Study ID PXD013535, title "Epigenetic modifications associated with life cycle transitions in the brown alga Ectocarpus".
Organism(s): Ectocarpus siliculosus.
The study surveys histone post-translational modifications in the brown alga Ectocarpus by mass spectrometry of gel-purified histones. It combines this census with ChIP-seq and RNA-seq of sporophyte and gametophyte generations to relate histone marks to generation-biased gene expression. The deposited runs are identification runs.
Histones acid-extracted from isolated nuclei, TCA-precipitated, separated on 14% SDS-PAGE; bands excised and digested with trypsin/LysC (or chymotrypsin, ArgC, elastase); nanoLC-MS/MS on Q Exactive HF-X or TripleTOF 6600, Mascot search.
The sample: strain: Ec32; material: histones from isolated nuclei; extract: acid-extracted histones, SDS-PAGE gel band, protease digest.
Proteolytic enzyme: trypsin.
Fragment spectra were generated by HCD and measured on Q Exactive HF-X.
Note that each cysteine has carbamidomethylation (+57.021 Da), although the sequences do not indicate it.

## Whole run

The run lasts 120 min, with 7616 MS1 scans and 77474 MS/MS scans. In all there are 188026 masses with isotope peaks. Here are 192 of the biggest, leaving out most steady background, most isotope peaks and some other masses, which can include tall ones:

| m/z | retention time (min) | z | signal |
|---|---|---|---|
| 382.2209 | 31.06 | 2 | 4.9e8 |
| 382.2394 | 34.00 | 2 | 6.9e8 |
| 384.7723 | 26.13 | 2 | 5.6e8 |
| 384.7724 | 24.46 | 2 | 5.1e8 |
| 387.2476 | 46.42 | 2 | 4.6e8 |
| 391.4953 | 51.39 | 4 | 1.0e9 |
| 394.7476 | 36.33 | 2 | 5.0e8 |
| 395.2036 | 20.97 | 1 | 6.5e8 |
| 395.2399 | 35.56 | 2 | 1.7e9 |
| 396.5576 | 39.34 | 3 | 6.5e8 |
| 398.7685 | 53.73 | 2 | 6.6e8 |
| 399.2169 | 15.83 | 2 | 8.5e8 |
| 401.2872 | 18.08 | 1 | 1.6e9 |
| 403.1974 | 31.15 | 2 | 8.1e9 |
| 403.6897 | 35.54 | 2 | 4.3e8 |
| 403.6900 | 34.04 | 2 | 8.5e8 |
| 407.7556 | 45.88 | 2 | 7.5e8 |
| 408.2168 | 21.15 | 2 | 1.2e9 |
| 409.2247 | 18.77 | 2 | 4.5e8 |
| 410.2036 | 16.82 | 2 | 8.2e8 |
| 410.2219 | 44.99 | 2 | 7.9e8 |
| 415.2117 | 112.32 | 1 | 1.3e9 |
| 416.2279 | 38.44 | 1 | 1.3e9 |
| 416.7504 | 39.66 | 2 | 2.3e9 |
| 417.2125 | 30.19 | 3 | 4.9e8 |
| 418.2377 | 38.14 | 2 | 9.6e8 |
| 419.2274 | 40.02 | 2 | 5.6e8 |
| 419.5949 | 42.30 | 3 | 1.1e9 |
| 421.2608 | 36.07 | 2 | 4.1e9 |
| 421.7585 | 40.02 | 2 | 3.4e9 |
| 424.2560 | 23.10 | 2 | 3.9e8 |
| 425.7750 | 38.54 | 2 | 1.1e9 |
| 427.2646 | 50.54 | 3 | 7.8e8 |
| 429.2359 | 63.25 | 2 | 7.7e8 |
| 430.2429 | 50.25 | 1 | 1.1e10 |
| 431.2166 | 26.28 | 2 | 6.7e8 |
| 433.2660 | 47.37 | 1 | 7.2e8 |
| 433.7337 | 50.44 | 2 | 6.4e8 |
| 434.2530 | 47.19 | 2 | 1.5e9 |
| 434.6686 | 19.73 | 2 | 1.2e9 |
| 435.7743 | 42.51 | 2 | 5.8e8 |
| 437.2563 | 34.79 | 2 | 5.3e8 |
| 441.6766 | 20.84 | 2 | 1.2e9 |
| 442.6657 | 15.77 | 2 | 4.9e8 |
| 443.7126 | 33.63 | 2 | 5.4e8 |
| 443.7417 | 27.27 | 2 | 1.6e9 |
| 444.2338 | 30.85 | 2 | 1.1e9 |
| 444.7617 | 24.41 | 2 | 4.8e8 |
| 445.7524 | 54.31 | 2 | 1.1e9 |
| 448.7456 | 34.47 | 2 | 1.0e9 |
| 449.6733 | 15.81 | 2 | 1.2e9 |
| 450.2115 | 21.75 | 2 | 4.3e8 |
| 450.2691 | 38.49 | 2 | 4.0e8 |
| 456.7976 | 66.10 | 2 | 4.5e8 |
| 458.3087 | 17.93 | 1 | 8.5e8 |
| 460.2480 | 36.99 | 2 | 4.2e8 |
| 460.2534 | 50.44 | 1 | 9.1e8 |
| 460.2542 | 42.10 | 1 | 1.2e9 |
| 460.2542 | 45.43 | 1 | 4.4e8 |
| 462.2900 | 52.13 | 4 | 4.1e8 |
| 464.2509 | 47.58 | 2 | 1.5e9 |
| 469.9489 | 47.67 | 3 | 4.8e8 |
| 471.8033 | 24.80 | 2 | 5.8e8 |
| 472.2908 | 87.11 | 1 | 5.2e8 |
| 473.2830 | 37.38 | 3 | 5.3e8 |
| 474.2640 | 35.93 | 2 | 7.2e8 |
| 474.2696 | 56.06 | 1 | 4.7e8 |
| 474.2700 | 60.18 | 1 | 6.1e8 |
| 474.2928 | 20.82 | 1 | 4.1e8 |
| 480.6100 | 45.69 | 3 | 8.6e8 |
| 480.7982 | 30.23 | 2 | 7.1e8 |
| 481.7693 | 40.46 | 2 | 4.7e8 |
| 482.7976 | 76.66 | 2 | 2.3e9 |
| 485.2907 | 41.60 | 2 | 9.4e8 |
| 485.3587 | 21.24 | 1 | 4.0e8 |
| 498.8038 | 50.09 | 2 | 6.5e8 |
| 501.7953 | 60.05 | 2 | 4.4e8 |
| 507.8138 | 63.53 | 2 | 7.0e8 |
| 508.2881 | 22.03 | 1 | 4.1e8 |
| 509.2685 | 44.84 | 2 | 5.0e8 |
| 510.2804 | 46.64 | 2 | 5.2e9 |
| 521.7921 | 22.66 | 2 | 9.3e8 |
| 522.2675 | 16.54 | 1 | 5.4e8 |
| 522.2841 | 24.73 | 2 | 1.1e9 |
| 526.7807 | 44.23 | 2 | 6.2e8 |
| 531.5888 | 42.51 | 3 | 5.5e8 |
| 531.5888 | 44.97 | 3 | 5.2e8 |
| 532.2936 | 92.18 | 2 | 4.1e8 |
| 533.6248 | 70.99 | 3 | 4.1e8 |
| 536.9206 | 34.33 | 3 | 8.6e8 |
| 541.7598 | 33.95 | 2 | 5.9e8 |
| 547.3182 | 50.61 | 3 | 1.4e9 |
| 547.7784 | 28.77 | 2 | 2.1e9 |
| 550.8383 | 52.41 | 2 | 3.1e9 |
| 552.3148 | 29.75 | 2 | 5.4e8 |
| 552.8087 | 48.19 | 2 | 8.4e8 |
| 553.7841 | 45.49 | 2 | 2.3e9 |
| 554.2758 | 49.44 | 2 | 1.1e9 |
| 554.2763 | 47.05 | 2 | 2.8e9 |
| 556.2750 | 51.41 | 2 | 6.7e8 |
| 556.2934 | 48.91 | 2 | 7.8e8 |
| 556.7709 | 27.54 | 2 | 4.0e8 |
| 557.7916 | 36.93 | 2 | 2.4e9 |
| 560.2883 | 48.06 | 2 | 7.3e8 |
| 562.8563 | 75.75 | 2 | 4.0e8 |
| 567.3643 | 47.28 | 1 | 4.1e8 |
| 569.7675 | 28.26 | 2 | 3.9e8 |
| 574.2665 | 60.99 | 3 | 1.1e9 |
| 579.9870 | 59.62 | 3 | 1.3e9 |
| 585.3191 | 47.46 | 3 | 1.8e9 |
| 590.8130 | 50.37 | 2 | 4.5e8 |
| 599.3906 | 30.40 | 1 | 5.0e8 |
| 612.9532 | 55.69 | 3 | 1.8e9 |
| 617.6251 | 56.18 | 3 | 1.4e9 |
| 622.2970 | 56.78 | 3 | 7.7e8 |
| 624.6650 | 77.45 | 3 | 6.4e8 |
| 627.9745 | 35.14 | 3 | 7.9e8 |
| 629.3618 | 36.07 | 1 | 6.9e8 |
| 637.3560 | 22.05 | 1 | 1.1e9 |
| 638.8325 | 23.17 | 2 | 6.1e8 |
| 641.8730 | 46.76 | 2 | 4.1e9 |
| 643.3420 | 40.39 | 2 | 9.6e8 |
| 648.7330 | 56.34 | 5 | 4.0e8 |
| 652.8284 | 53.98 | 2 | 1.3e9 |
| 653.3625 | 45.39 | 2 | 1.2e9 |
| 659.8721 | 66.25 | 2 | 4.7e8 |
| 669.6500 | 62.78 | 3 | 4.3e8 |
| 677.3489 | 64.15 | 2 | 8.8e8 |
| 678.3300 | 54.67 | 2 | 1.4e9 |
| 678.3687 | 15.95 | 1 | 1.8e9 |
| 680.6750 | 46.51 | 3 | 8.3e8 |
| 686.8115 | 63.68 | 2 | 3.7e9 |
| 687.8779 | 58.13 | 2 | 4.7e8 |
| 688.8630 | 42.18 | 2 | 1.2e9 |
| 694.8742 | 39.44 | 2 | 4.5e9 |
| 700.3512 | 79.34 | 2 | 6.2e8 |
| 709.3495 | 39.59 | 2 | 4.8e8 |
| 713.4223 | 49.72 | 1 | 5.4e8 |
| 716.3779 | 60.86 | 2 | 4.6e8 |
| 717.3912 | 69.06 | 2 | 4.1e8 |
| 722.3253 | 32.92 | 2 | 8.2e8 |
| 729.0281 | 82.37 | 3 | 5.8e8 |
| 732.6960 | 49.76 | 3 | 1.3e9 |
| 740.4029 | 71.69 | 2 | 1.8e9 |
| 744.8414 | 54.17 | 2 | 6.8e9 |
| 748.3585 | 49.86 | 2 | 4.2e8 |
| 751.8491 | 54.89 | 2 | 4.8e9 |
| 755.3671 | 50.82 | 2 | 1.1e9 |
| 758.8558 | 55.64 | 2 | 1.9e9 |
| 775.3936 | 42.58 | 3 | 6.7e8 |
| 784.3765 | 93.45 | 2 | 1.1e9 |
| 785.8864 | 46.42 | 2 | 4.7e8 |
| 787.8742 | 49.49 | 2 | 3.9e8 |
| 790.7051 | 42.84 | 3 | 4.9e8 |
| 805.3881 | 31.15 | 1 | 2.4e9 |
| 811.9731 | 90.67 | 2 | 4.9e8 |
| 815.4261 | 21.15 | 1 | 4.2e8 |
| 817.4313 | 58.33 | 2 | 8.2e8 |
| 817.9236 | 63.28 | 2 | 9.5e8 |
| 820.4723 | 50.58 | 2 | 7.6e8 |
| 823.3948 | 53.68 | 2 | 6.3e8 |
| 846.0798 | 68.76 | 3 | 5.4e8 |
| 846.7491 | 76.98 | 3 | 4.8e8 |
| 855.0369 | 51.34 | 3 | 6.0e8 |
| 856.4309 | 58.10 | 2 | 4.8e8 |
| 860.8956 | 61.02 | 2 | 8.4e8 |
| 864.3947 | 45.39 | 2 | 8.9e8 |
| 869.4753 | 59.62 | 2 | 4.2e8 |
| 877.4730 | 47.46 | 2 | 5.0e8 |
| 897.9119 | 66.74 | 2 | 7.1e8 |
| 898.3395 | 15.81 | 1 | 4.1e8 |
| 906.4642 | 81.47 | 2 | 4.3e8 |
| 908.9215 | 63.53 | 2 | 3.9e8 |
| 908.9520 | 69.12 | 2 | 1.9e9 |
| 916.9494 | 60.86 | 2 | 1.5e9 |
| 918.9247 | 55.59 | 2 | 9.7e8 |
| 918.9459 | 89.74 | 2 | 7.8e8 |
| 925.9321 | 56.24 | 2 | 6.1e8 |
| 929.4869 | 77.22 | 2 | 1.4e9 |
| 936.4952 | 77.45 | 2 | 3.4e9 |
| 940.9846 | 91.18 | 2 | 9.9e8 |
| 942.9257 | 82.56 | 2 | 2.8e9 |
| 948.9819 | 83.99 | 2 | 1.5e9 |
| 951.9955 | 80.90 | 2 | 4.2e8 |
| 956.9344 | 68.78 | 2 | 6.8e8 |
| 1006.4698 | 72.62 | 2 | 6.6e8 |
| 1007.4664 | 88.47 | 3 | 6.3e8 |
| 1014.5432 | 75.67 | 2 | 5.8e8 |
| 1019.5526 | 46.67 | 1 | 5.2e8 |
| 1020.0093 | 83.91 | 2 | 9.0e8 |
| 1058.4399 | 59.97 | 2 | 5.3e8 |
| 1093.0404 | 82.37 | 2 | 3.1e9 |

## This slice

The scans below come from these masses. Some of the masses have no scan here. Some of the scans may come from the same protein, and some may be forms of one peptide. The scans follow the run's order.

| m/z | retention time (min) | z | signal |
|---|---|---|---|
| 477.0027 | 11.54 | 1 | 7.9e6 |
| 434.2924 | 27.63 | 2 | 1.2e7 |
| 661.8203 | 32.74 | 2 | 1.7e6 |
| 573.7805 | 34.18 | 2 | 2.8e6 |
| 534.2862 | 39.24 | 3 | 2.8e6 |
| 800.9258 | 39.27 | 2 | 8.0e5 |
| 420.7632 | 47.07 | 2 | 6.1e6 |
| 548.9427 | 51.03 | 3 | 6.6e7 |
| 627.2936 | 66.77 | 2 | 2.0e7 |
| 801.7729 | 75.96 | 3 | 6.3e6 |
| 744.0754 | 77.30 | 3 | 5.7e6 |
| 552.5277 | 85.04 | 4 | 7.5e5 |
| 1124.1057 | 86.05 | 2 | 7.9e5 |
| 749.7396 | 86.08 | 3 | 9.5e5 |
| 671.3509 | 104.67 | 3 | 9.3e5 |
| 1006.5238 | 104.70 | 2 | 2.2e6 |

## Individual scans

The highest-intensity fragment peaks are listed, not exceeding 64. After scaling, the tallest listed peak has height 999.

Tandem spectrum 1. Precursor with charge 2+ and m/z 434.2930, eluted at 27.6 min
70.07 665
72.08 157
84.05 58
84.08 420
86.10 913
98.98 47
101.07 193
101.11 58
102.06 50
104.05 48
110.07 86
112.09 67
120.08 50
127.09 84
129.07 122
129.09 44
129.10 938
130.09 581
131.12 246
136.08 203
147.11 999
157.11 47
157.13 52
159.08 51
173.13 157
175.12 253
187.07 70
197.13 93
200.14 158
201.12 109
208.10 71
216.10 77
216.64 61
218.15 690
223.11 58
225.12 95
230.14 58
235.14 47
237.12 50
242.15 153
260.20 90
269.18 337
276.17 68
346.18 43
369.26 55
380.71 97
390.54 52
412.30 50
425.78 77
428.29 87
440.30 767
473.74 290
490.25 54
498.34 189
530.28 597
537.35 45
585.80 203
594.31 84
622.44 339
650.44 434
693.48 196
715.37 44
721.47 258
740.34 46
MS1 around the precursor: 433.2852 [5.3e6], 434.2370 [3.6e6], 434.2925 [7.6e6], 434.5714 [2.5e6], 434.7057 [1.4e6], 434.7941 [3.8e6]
Matched peaks:
mz,ion
147.11,y1+ +K
218.15,y2+ +A
428.29,y4+ +PL
369.26,b3+ +RVL
440.30,b4+ +A
537.35,b5+ +P
269.18,b5++
650.44,b6+ +L
721.47,b7+ +A
129.10,y1-H2O+
130.09,y1-NH3+
200.14,y2-H2O+
201.12,y2-NH3+
412.30,a4+
622.44,a6+
693.48,a7+
425.78,p-NH3++
70.07,imm P
72.08,imm V
84.08,imm K-NH3
86.10,imm L/I
101.11,imm K
112.09,imm R-NH3
Proposed peptide: RVLAPLAK
Confidence in the match: 99%
Protein: Lipoxygenase (LOX1, D7G112)

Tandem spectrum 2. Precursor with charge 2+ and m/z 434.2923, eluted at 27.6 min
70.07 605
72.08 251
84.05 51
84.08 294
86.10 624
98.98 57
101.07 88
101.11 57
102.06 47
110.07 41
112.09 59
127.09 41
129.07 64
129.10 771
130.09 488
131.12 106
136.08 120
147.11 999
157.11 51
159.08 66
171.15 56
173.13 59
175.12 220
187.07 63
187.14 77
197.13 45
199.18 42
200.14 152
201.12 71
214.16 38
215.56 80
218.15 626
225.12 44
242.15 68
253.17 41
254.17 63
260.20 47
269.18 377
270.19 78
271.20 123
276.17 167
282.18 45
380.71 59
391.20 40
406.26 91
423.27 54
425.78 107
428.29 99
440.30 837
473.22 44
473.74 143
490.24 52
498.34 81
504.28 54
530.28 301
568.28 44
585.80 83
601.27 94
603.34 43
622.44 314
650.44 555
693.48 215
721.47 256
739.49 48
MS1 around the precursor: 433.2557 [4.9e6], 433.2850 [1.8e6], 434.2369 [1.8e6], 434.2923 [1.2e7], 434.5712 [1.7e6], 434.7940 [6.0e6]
The same precursor as scan 1 and at about the same time. Recurring here: scan 1's b4+, b5++, b6+, b7+, y1+, y2+ and y4+.
Matched peaks:
mz,ion
147.11,y1+ +K
218.15,y2+ +A
428.29,y4+ +PL
440.30,b4+
269.18,b5++ +P
650.44,b6+ +L
721.47,b7+ +A
129.10,y1-H2O+
130.09,y1-NH3+
200.14,y2-H2O+
201.12,y2-NH3+
423.27,b4-NH3+
622.44,a6+
693.48,a7+
425.78,p-NH3++
282.18,int(LAP)
70.07,imm P
72.08,imm V
84.08,imm K-NH3
86.10,imm L/I
101.11,imm K
112.09,imm R-NH3
Proposed peptide: RVLAPLAK
Confidence in the match: 90%
Protein: Lipoxygenase (LOX1, D7G112)

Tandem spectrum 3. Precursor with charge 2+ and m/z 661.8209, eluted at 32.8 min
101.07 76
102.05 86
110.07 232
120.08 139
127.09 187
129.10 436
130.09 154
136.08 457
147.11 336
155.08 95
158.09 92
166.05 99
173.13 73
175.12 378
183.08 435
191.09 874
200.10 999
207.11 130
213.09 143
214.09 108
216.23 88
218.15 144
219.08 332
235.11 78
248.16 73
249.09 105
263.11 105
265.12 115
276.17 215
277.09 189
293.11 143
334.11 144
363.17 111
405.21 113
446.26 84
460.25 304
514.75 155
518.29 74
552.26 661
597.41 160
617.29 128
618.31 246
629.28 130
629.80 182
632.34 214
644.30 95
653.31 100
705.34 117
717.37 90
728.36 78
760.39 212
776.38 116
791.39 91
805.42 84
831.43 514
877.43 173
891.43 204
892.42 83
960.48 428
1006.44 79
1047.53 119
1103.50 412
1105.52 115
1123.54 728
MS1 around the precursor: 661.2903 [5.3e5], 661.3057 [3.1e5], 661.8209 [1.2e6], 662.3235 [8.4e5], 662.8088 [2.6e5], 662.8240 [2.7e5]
Matched peaks:
mz,ion
175.12,y1+ +R
831.43,y7+
960.48,y8+ +E
1123.54,y9+ +Y
200.10,b2+ +AQ
363.17,b3+ +Y
158.09,y1-NH3+
1105.52,y9-H2O+
183.08,b2-NH3+
653.31,p-NH3++
101.07,imm Q
102.05,imm E
136.08,imm Y
Proposed peptide: AQYETIAEQNR
Confidence in the match: 99%
Apparently also in the isolation window: M[Oxidation]EGLTASDEGAVK/2 at m/z 662.31, with y1+ 147.11, b2+ 277.09, b3+ 334.11, y6+ 618.31, y7+ 705.34, y8+ 776.38, y9+ 877.43, y11+ 1047.53

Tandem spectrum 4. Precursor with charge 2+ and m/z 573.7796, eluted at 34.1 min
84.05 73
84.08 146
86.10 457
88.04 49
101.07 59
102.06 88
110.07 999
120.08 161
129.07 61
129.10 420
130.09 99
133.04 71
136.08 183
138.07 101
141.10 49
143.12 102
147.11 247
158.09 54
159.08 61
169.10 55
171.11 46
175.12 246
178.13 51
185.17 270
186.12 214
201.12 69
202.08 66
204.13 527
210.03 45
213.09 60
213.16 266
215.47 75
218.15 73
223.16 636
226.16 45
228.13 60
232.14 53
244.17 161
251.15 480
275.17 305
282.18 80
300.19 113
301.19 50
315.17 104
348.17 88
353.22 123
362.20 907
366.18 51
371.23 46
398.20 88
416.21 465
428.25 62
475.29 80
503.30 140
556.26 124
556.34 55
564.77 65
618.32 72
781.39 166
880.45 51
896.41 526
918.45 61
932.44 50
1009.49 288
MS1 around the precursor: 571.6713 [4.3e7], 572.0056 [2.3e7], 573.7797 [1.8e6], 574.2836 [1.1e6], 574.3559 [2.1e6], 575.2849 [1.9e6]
Matched peaks:
mz,ion
175.12,y1+ +R
618.32,y5+
781.39,y6+ +Y
896.41,y7+ +D
1009.49,y8+ +L
251.15,b2+ +HL
366.18,b3+ +D
158.09,y1-NH3+
348.17,b3-H2O+
223.16,a2+
564.77,p-H2O++
84.05,imm Q-NH3
86.10,imm L/I
88.04,imm D
101.07,imm Q
110.07,imm H
136.08,imm Y
Proposed peptide: HLDYDQLSR
Confidence in the match: 99%
Protein: 4-(cytidine 5'-diphospho)-2-C-methyl-D-erythritol kinase (CMK, D7G6C7)

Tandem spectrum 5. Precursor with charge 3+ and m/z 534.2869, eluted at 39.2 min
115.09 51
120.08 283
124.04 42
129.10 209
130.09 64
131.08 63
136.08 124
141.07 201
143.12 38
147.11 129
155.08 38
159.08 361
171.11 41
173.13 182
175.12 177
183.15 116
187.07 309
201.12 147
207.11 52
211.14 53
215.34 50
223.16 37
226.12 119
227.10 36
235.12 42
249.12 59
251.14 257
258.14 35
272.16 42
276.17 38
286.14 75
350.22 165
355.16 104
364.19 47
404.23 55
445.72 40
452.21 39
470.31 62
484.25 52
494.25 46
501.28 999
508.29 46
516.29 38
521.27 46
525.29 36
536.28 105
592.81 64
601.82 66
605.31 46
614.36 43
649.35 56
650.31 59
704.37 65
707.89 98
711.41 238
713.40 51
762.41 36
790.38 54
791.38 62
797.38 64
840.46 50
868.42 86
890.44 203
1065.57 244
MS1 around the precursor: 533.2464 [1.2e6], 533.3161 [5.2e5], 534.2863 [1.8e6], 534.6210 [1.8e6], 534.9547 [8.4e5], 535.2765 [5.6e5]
Matched peaks:
mz,ion
175.12,y1+ +R
276.17,y2+ +T
501.28,y4+ +PQ
251.14,y4++
614.36,y5+ +L
711.41,y6+ +P
840.46,y7+ +E
1065.57,y9+ +PQ
601.82,y10++ +H
707.89,y12++ +VL
187.07,b2+ +GE
286.14,b3+ +V
536.28,b5+ +LH
890.44,b8+ +PQE
445.72,b8++
494.25,b9++ +P
484.25,y4-NH3+
592.81,y10-H2O++
649.35,y11-H2O++
159.08,a2+
258.14,a3+
508.29,a5+
183.15,int(PL-CO)
211.14,int(PL)
226.12,int(PQ)
227.10,int(EP)
350.22,int(VLH)
355.16,int(PQE)
452.21,int(PQEP)
Proposed peptide: GEVLHPQEPLPQTR
Confidence in the match: 99%
Protein: 4-(cytidine 5'-diphospho)-2-C-methyl-D-erythritol kinase (CMK, D7G6C7)
Apparently also in the isolation window: SLAFETASSR/2 at m/z 534.77, with b2+ 201.12, b3+ 272.16, y5+ 521.27, y6+ 650.31, y7+ 797.38, y8+ 868.42

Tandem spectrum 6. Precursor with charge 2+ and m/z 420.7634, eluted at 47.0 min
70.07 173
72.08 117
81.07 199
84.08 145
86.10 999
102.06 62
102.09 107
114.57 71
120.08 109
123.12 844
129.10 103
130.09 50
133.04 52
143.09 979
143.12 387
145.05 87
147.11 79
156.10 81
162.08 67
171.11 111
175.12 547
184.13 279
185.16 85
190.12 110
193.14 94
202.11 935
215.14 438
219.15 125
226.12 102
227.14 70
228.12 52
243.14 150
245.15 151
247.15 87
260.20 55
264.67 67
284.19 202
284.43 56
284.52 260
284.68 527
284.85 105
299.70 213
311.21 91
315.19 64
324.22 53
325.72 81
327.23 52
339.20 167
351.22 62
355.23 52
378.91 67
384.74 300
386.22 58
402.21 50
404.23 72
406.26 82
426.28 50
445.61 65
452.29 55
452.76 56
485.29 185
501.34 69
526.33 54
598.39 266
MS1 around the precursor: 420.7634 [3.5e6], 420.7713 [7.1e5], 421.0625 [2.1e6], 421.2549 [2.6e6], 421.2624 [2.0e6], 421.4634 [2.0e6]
Matched peaks:
mz,ion
147.11,y1+ +K
260.20,y2+ +L
501.34,y5+ +AGL
598.39,y6+ +P
299.70,y6++
243.14,b2+ +IE
129.10,y1-H2O+
130.09,y1-NH3+
215.14,a2+
226.12,int(PAG)
339.20,int(PAGL)
452.29,int(PAGLL)
70.07,imm P
84.08,imm K-NH3
86.10,imm L/I
102.06,imm E
Proposed peptide: IEPAGLLK
Confidence in the match: 40%
Protein: 4-(cytidine 5'-diphospho)-2-C-methyl-D-erythritol kinase (CMK, D7G6C7), if the peptide is right

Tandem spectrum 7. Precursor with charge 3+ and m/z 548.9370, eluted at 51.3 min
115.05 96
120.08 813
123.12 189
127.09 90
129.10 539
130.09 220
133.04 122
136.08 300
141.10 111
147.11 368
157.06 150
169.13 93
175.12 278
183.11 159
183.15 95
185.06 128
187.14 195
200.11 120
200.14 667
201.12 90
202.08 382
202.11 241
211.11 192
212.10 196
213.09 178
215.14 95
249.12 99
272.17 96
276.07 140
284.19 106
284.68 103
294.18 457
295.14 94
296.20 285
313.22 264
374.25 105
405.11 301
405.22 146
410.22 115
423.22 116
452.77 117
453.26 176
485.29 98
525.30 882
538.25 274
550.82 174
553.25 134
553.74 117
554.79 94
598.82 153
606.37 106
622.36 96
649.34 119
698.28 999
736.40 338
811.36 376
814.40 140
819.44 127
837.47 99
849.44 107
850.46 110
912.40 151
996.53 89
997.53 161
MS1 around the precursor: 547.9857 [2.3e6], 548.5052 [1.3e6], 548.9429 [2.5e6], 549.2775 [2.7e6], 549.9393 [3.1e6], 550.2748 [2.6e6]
Matched peaks: nothing assigned
Proposed peptide: no reliable match

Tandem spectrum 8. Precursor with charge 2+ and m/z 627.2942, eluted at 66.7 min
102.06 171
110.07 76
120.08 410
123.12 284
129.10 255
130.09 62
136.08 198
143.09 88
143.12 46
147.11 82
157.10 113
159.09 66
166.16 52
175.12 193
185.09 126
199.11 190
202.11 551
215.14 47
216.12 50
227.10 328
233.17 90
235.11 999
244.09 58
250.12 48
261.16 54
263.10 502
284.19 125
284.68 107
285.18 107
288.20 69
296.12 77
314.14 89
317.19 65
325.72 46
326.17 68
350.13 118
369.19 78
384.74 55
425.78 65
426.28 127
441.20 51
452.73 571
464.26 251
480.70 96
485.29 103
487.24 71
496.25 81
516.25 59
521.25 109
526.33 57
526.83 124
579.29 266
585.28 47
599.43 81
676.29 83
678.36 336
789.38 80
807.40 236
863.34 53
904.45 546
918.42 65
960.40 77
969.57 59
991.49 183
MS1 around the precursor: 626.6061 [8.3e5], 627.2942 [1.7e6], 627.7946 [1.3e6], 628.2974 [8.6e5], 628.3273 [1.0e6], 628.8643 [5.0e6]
Matched peaks:
mz,ion
175.12,y1+ +R
317.19,y3+ +AA
464.26,y4+ +F
579.29,y5+ +D
678.36,y6+ +V
807.40,y7+ +E
904.45,y8+ +P
452.73,y8++
991.49,y9+ +S
496.25,y9++
263.10,b2+ +DF
350.13,b3+ +S
487.24,y9-H2O++
235.11,a2+
157.10,int(SP-CO)
185.09,int(SP)
199.11,int(PE-CO)
227.10,int(PE)
296.12,int(SPE-H2O)
314.14,int(SPE)
326.17,int(PEV)
441.20,int(PEVD)
102.06,imm E
120.08,imm F
Proposed peptide: DFSPEVDFAAR
Confidence in the match: 99%
Protein: Lipoxygenase (LOX1, D7G112)

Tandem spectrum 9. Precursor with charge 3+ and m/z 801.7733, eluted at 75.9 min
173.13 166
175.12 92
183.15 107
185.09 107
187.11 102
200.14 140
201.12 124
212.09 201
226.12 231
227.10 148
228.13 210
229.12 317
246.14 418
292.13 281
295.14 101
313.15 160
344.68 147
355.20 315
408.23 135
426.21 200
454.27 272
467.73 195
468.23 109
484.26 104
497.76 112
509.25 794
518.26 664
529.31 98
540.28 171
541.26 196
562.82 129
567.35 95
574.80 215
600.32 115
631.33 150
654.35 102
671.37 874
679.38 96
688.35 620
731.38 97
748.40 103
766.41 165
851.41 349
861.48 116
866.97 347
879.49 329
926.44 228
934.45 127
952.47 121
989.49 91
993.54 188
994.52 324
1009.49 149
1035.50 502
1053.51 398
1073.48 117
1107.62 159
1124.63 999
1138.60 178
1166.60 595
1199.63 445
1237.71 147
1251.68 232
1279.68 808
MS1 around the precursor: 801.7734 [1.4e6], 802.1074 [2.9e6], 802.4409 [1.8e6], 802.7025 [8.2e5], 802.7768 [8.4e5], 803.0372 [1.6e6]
Matched peaks:
mz,ion
246.14,y2+ +NI
671.37,y6+
1124.63,y10+
562.82,y10++
1237.71,y11+ +L
484.26,b5+
631.33,b6+ +F
688.35,b7+ +G
344.68,b7++
851.41,b8+ +Y
426.21,b8++
952.47,b9+ +T
1053.51,b10+ +T
1166.60,b11+ +L
1279.68,b12+ +L
866.97,b16++
228.13,y2-H2O+
229.12,y2-NH3+
654.35,y6-NH3+
934.45,b9-H2O+
467.73,b9-H2O++
468.23,b9-NH3++
1035.50,b10-H2O+
518.26,b10-H2O++
574.80,b11-H2O++
1138.60,a11+
1251.68,a12+
173.13,int(SI-CO)
201.12,int(SI)
226.12,int(PQ)
227.10,int(PE)
295.14,int(PQS-H2O)
313.15,int(PQS)
355.20,int(PEK)
540.28,int(PQSIN)
Proposed peptide: RAAANFGYTTLLPEKVPQSINI
Confidence in the match: 90%
Protein: Lipoxygenase (LOX1, D7G112)

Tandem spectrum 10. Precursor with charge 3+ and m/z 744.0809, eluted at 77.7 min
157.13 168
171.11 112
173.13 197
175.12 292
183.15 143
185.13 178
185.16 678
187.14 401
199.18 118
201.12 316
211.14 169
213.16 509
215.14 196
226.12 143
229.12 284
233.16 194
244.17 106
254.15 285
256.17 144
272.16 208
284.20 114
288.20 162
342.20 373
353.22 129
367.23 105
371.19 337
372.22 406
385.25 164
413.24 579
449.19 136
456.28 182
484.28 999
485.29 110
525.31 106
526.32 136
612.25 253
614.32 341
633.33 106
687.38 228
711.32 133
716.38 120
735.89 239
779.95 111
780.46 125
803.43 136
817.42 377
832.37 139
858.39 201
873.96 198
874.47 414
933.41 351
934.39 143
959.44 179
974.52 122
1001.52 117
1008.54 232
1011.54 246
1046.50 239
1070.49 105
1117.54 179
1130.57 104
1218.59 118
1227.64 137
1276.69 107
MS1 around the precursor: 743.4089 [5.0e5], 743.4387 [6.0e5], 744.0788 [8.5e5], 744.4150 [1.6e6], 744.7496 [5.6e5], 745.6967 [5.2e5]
Matched peaks:
mz,ion
372.22,y3+ +PQK
633.33,y5+ +NF
803.43,y7+ +AV
874.47,y8+ +A
1011.54,y9+ +H
735.89,y14++
817.42,y15++ +Y
873.96,y16++ +I
213.16,b2+ +VL
284.20,b3+ +A
353.22,b4-H2O+
185.16,a2+
254.15,int(LAS-H2O)
272.16,int(LAS)
385.25,int(LASL)
Proposed peptide: VLASLIYSASTLHAAVNFPQK
Confidence in the match: 99%
Protein: Lipoxygenase (LOX1, D7G112)

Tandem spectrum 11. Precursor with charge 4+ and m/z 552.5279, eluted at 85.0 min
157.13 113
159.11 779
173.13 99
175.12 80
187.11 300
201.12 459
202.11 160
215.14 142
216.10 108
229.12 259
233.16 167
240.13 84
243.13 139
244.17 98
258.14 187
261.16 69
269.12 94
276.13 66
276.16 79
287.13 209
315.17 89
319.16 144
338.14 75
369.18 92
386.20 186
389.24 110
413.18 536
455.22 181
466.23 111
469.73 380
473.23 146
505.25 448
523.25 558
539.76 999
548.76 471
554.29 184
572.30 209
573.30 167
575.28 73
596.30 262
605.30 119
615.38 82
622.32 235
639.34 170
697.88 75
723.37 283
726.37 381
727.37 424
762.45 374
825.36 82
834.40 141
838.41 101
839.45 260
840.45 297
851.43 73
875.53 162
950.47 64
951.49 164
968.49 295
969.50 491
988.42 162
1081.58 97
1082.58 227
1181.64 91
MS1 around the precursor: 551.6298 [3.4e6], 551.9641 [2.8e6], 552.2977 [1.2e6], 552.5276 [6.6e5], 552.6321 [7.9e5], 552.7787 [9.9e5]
Matched peaks:
mz,ion
319.16,y3+ +GDK
466.23,y4+ +F
523.25,y5+ +G
622.32,y6+ +V
723.37,y7+ +T
851.43,y8+ +Q
369.18,b3+ +RPD
825.36,b7+
413.18,b7++
469.73,b8++ +L
505.25,b9++ +A
548.76,b10++ +S
605.30,b11++ +L
834.40,y8-NH3+
539.76,b10-H2O++
596.30,b11-H2O++
240.13,int(TVG-H2O)
258.14,int(TVG)
386.20,int(QTVG)
Proposed peptide: RPDGFHDLASLFQTVGFGDK
Confidence in the match: 99%
Protein: 4-(cytidine 5'-diphospho)-2-C-methyl-D-erythritol kinase (CMK, D7G6C7)

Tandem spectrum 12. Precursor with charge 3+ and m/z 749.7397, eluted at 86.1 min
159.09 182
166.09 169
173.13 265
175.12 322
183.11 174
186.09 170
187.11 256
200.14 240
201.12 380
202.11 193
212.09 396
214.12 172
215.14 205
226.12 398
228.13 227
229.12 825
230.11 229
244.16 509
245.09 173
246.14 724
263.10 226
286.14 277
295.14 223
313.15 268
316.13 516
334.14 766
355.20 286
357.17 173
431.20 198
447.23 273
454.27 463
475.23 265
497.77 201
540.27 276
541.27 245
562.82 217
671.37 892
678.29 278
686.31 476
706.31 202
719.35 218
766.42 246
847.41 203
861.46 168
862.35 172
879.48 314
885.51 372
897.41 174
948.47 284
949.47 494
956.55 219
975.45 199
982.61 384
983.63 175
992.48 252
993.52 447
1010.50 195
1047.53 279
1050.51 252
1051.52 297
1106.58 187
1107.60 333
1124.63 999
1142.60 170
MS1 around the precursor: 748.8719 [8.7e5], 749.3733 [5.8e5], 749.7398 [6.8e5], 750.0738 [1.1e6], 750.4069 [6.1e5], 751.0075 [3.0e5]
Compared with scan 9, this peptide measures about 156.10 Da lighter. Recurring here: that scan's y2+, y6+, y10+ and y10++. Shifted by that mass: scan 9's b6+ to 475.23 (b5+ here), b10+ to 897.41 (b9+ here), b11+ to 1010.50 (b10+ here).
Matched peaks:
mz,ion
246.14,y2+ +NI
671.37,y6+
1124.63,y10+
562.82,y10++
214.12,b3+ +AAA
475.23,b5+ +NF
897.41,b9+
1010.50,b10+ +L
228.13,y2-H2O+
229.12,y2-NH3+
1107.60,y10-NH3+
678.29,b7-NH3+
992.48,b10-H2O+
295.14,int(PQS-H2O)
313.15,int(PQS)
355.20,int(PEK)
454.27,int(PEKV)
540.27,int(PQSIN)
Proposed peptide: AAANFGYTTLLPEKVPQSINI
Confidence in the match: 90%
Protein: Lipoxygenase (LOX1, D7G112)

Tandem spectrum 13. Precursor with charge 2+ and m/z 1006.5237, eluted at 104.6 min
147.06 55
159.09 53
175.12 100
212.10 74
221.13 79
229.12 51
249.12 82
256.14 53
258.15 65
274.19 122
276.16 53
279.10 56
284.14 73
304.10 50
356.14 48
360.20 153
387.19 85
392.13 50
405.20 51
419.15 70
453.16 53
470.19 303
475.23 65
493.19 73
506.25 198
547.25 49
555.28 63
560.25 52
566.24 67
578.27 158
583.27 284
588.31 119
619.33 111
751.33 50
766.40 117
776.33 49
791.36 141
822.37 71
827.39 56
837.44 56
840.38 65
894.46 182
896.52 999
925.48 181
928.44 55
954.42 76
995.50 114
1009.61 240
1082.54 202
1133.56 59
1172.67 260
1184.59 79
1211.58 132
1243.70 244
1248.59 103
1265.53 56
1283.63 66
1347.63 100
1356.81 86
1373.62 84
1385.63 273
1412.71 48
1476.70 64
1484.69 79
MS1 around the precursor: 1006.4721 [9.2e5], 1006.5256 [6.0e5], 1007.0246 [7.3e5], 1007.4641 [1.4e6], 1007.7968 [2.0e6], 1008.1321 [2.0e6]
Matched peaks:
mz,ion
175.12,y1+ +R
896.52,y8+
1009.61,y9+ +L
1172.67,y10+ +Y
1243.70,y11+ +A
249.12,b2+ +TF
840.38,b7+
751.33,b6-H2O+
822.37,b7-H2O+
221.13,a2+
Proposed peptide: TFEDYLAYLPPLEIATR
Confidence in the match: 99%
Protein: Lipoxygenase (LOX1, D7G112)
Apparently also in the isolation window: YDGTVEVDGM[Oxidation]DLILDGQR/2 at m/z 1006.47, with b2+ 279.10, y3+ 360.20, y5+ 588.31, y10+ 1133.56, y11+ 1248.59, y13+ 1476.70

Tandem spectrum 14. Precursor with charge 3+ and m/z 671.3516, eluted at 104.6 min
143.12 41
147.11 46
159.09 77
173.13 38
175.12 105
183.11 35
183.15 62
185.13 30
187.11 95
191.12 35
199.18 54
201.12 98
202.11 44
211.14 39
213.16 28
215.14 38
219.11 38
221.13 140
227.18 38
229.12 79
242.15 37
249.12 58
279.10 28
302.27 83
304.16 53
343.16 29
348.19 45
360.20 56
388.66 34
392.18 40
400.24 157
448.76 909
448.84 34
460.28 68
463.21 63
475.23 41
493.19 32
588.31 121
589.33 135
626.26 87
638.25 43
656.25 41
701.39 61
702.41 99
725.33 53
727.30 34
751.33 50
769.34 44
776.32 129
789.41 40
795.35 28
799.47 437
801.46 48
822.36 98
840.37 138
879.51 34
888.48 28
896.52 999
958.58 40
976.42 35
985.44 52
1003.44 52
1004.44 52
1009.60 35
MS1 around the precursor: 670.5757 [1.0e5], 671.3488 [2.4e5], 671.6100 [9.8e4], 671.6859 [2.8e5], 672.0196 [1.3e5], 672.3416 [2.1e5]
The same neutral mass as scan 13, in a different charge state and at about the same time. The peaks in common include that scan's b2+, b7+, y1+, y8+ and y9+.
Matched peaks:
mz,ion
175.12,y1+ +R
460.28,y4+ +IAT
589.33,y5+ +E
702.41,y6+ +L
799.47,y7+ +P
400.24,y7++
896.52,y8+ +P
448.76,y8++
1009.60,y9+ +L
249.12,b2+ +TF
493.19,b4+ +ED
656.25,b5+ +Y
769.34,b6+ +L
840.37,b7+ +A
1003.44,b8+ +Y
638.25,b5-H2O+
751.33,b6-H2O+
822.36,b7-H2O+
985.44,b8-H2O+
221.13,a2+
183.15,int(LP-CO)
185.13,int(LA)
211.14,int(LP)
348.19,int(YLA)
392.18,int(DYL)
1004.44,b8+ iso1
Proposed peptide: TFEDYLAYLPPLEIATR
Confidence in the match: 99%
Protein: Lipoxygenase (LOX1, D7G112)

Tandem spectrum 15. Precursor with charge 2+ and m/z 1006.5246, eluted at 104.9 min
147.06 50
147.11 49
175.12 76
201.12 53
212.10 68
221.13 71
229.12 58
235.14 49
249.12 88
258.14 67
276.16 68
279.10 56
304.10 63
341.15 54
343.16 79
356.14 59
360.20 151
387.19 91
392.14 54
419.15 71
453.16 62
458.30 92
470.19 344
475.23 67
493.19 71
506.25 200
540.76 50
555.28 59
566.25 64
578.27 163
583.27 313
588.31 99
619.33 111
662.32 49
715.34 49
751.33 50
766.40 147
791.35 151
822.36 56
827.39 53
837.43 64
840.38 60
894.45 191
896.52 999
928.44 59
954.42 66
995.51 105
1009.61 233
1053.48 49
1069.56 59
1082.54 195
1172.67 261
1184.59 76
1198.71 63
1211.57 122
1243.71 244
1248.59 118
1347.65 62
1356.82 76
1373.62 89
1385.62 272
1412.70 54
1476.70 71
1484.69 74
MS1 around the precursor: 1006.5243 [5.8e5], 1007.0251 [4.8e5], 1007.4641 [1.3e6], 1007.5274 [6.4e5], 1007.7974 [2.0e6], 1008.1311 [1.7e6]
Same neutral mass as scan 14, in a different charge state and at about the same time. Recurring here: that scan's b2+, b4+, b7+, y1+, y8+ and y9+.
Matched peaks:
mz,ion
175.12,y1+ +R
896.52,y8+
1009.61,y9+ +L
1172.67,y10+ +Y
1243.71,y11+ +A
249.12,b2+ +TF
493.19,b4+ +ED
840.38,b7+ +YLA
751.33,b6-H2O+
822.36,b7-H2O+
221.13,a2+
Proposed peptide: TFEDYLAYLPPLEIATR
Confidence in the match: 90%
Protein: Lipoxygenase (LOX1, D7G112)
Apparently also in the isolation window: YDGTVEVDGM[Oxidation]DLILDGQR/2 at m/z 1006.47, with b2+ 279.10, y3+ 360.20, y5+ 588.31, y11+ 1248.59, y13+ 1476.70

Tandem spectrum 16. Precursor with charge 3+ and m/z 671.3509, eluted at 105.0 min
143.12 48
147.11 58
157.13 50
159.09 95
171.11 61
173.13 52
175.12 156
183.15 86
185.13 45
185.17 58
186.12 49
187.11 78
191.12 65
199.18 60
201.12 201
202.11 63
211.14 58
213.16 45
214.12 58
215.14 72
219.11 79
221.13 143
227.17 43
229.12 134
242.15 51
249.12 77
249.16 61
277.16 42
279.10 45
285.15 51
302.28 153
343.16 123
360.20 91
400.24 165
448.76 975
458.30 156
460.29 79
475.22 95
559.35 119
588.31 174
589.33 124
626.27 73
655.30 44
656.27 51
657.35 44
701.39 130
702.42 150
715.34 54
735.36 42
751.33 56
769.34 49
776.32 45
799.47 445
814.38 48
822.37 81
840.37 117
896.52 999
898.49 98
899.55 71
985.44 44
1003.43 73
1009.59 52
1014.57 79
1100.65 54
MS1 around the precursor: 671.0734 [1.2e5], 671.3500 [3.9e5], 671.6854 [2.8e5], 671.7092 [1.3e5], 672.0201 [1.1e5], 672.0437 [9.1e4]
Same neutral mass as scan 13, at another charge and at about the same time. Shared peaks include that scan's b2+, b7+, y1+, y8+ and y9+.
Matched peaks:
mz,ion
175.12,y1+ +R
460.29,y4+ +IAT
589.33,y5+ +E
702.42,y6+ +L
799.47,y7+ +P
400.24,y7++
896.52,y8+ +P
448.76,y8++
1009.59,y9+ +L
249.12,b2+ +TF
656.27,b5+ +EDY
769.34,b6+ +L
840.37,b7+ +A
1003.43,b8+ +Y
751.33,b6-H2O+
822.37,b7-H2O+
985.44,b8-H2O+
221.13,a2+
157.13,int(LA-CO)
183.15,int(LP-CO)
185.13,int(LA)
211.14,int(LP)
249.16,int(YL-CO)
277.16,int(YL)
279.10,int(DY)
Proposed peptide: TFEDYLAYLPPLEIATR
Confidence in the match: 99%
Protein: Lipoxygenase (LOX1, D7G112)

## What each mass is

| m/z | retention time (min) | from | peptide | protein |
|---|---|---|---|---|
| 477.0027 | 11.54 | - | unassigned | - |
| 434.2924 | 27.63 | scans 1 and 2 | RVLAPLAK | LOX1 |
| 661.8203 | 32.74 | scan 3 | AQYETIAEQNR | - |
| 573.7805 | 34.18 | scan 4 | HLDYDQLSR | CMK |
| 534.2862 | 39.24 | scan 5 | GEVLHPQEPLPQTR | CMK |
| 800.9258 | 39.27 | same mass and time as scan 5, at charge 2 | GEVLHPQEPLPQTR | CMK |
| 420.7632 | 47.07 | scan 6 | IEPAGLLK (only a guess) | CMK, if the peptide is right |
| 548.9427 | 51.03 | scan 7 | unassigned | - |
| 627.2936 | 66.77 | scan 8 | DFSPEVDFAAR | LOX1 |
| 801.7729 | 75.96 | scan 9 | RAAANFGYTTLLPEKVPQSINI | LOX1 |
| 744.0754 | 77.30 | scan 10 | VLASLIYSASTLHAAVNFPQK | LOX1 |
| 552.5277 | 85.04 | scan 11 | RPDGFHDLASLFQTVGFGDK | CMK |
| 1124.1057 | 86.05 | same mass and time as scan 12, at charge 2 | AAANFGYTTLLPEKVPQSINI | LOX1 |
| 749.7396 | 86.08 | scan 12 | AAANFGYTTLLPEKVPQSINI | LOX1 |
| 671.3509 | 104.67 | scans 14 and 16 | TFEDYLAYLPPLEIATR | LOX1 |
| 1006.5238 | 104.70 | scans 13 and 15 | TFEDYLAYLPPLEIATR | LOX1 |

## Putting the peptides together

- Scans 1, 2, 8, 9, 10, 12, 13, 14, 15 and 16: 6 peptides of Lipoxygenase (LOX1, D7G112). These scans cover residues 534-544, 624-644, 669-685, 713-720 and 751-772 of its 772 residues.
- Scans 4, 5 and 11: 3 peptides of 4-(cytidine 5'-diphospho)-2-C-methyl-D-erythritol kinase (CMK, D7G6C7). These scans cover residues 104-123, 237-250 and 268-276 of its 378 residues. Scan 6 may belong here too.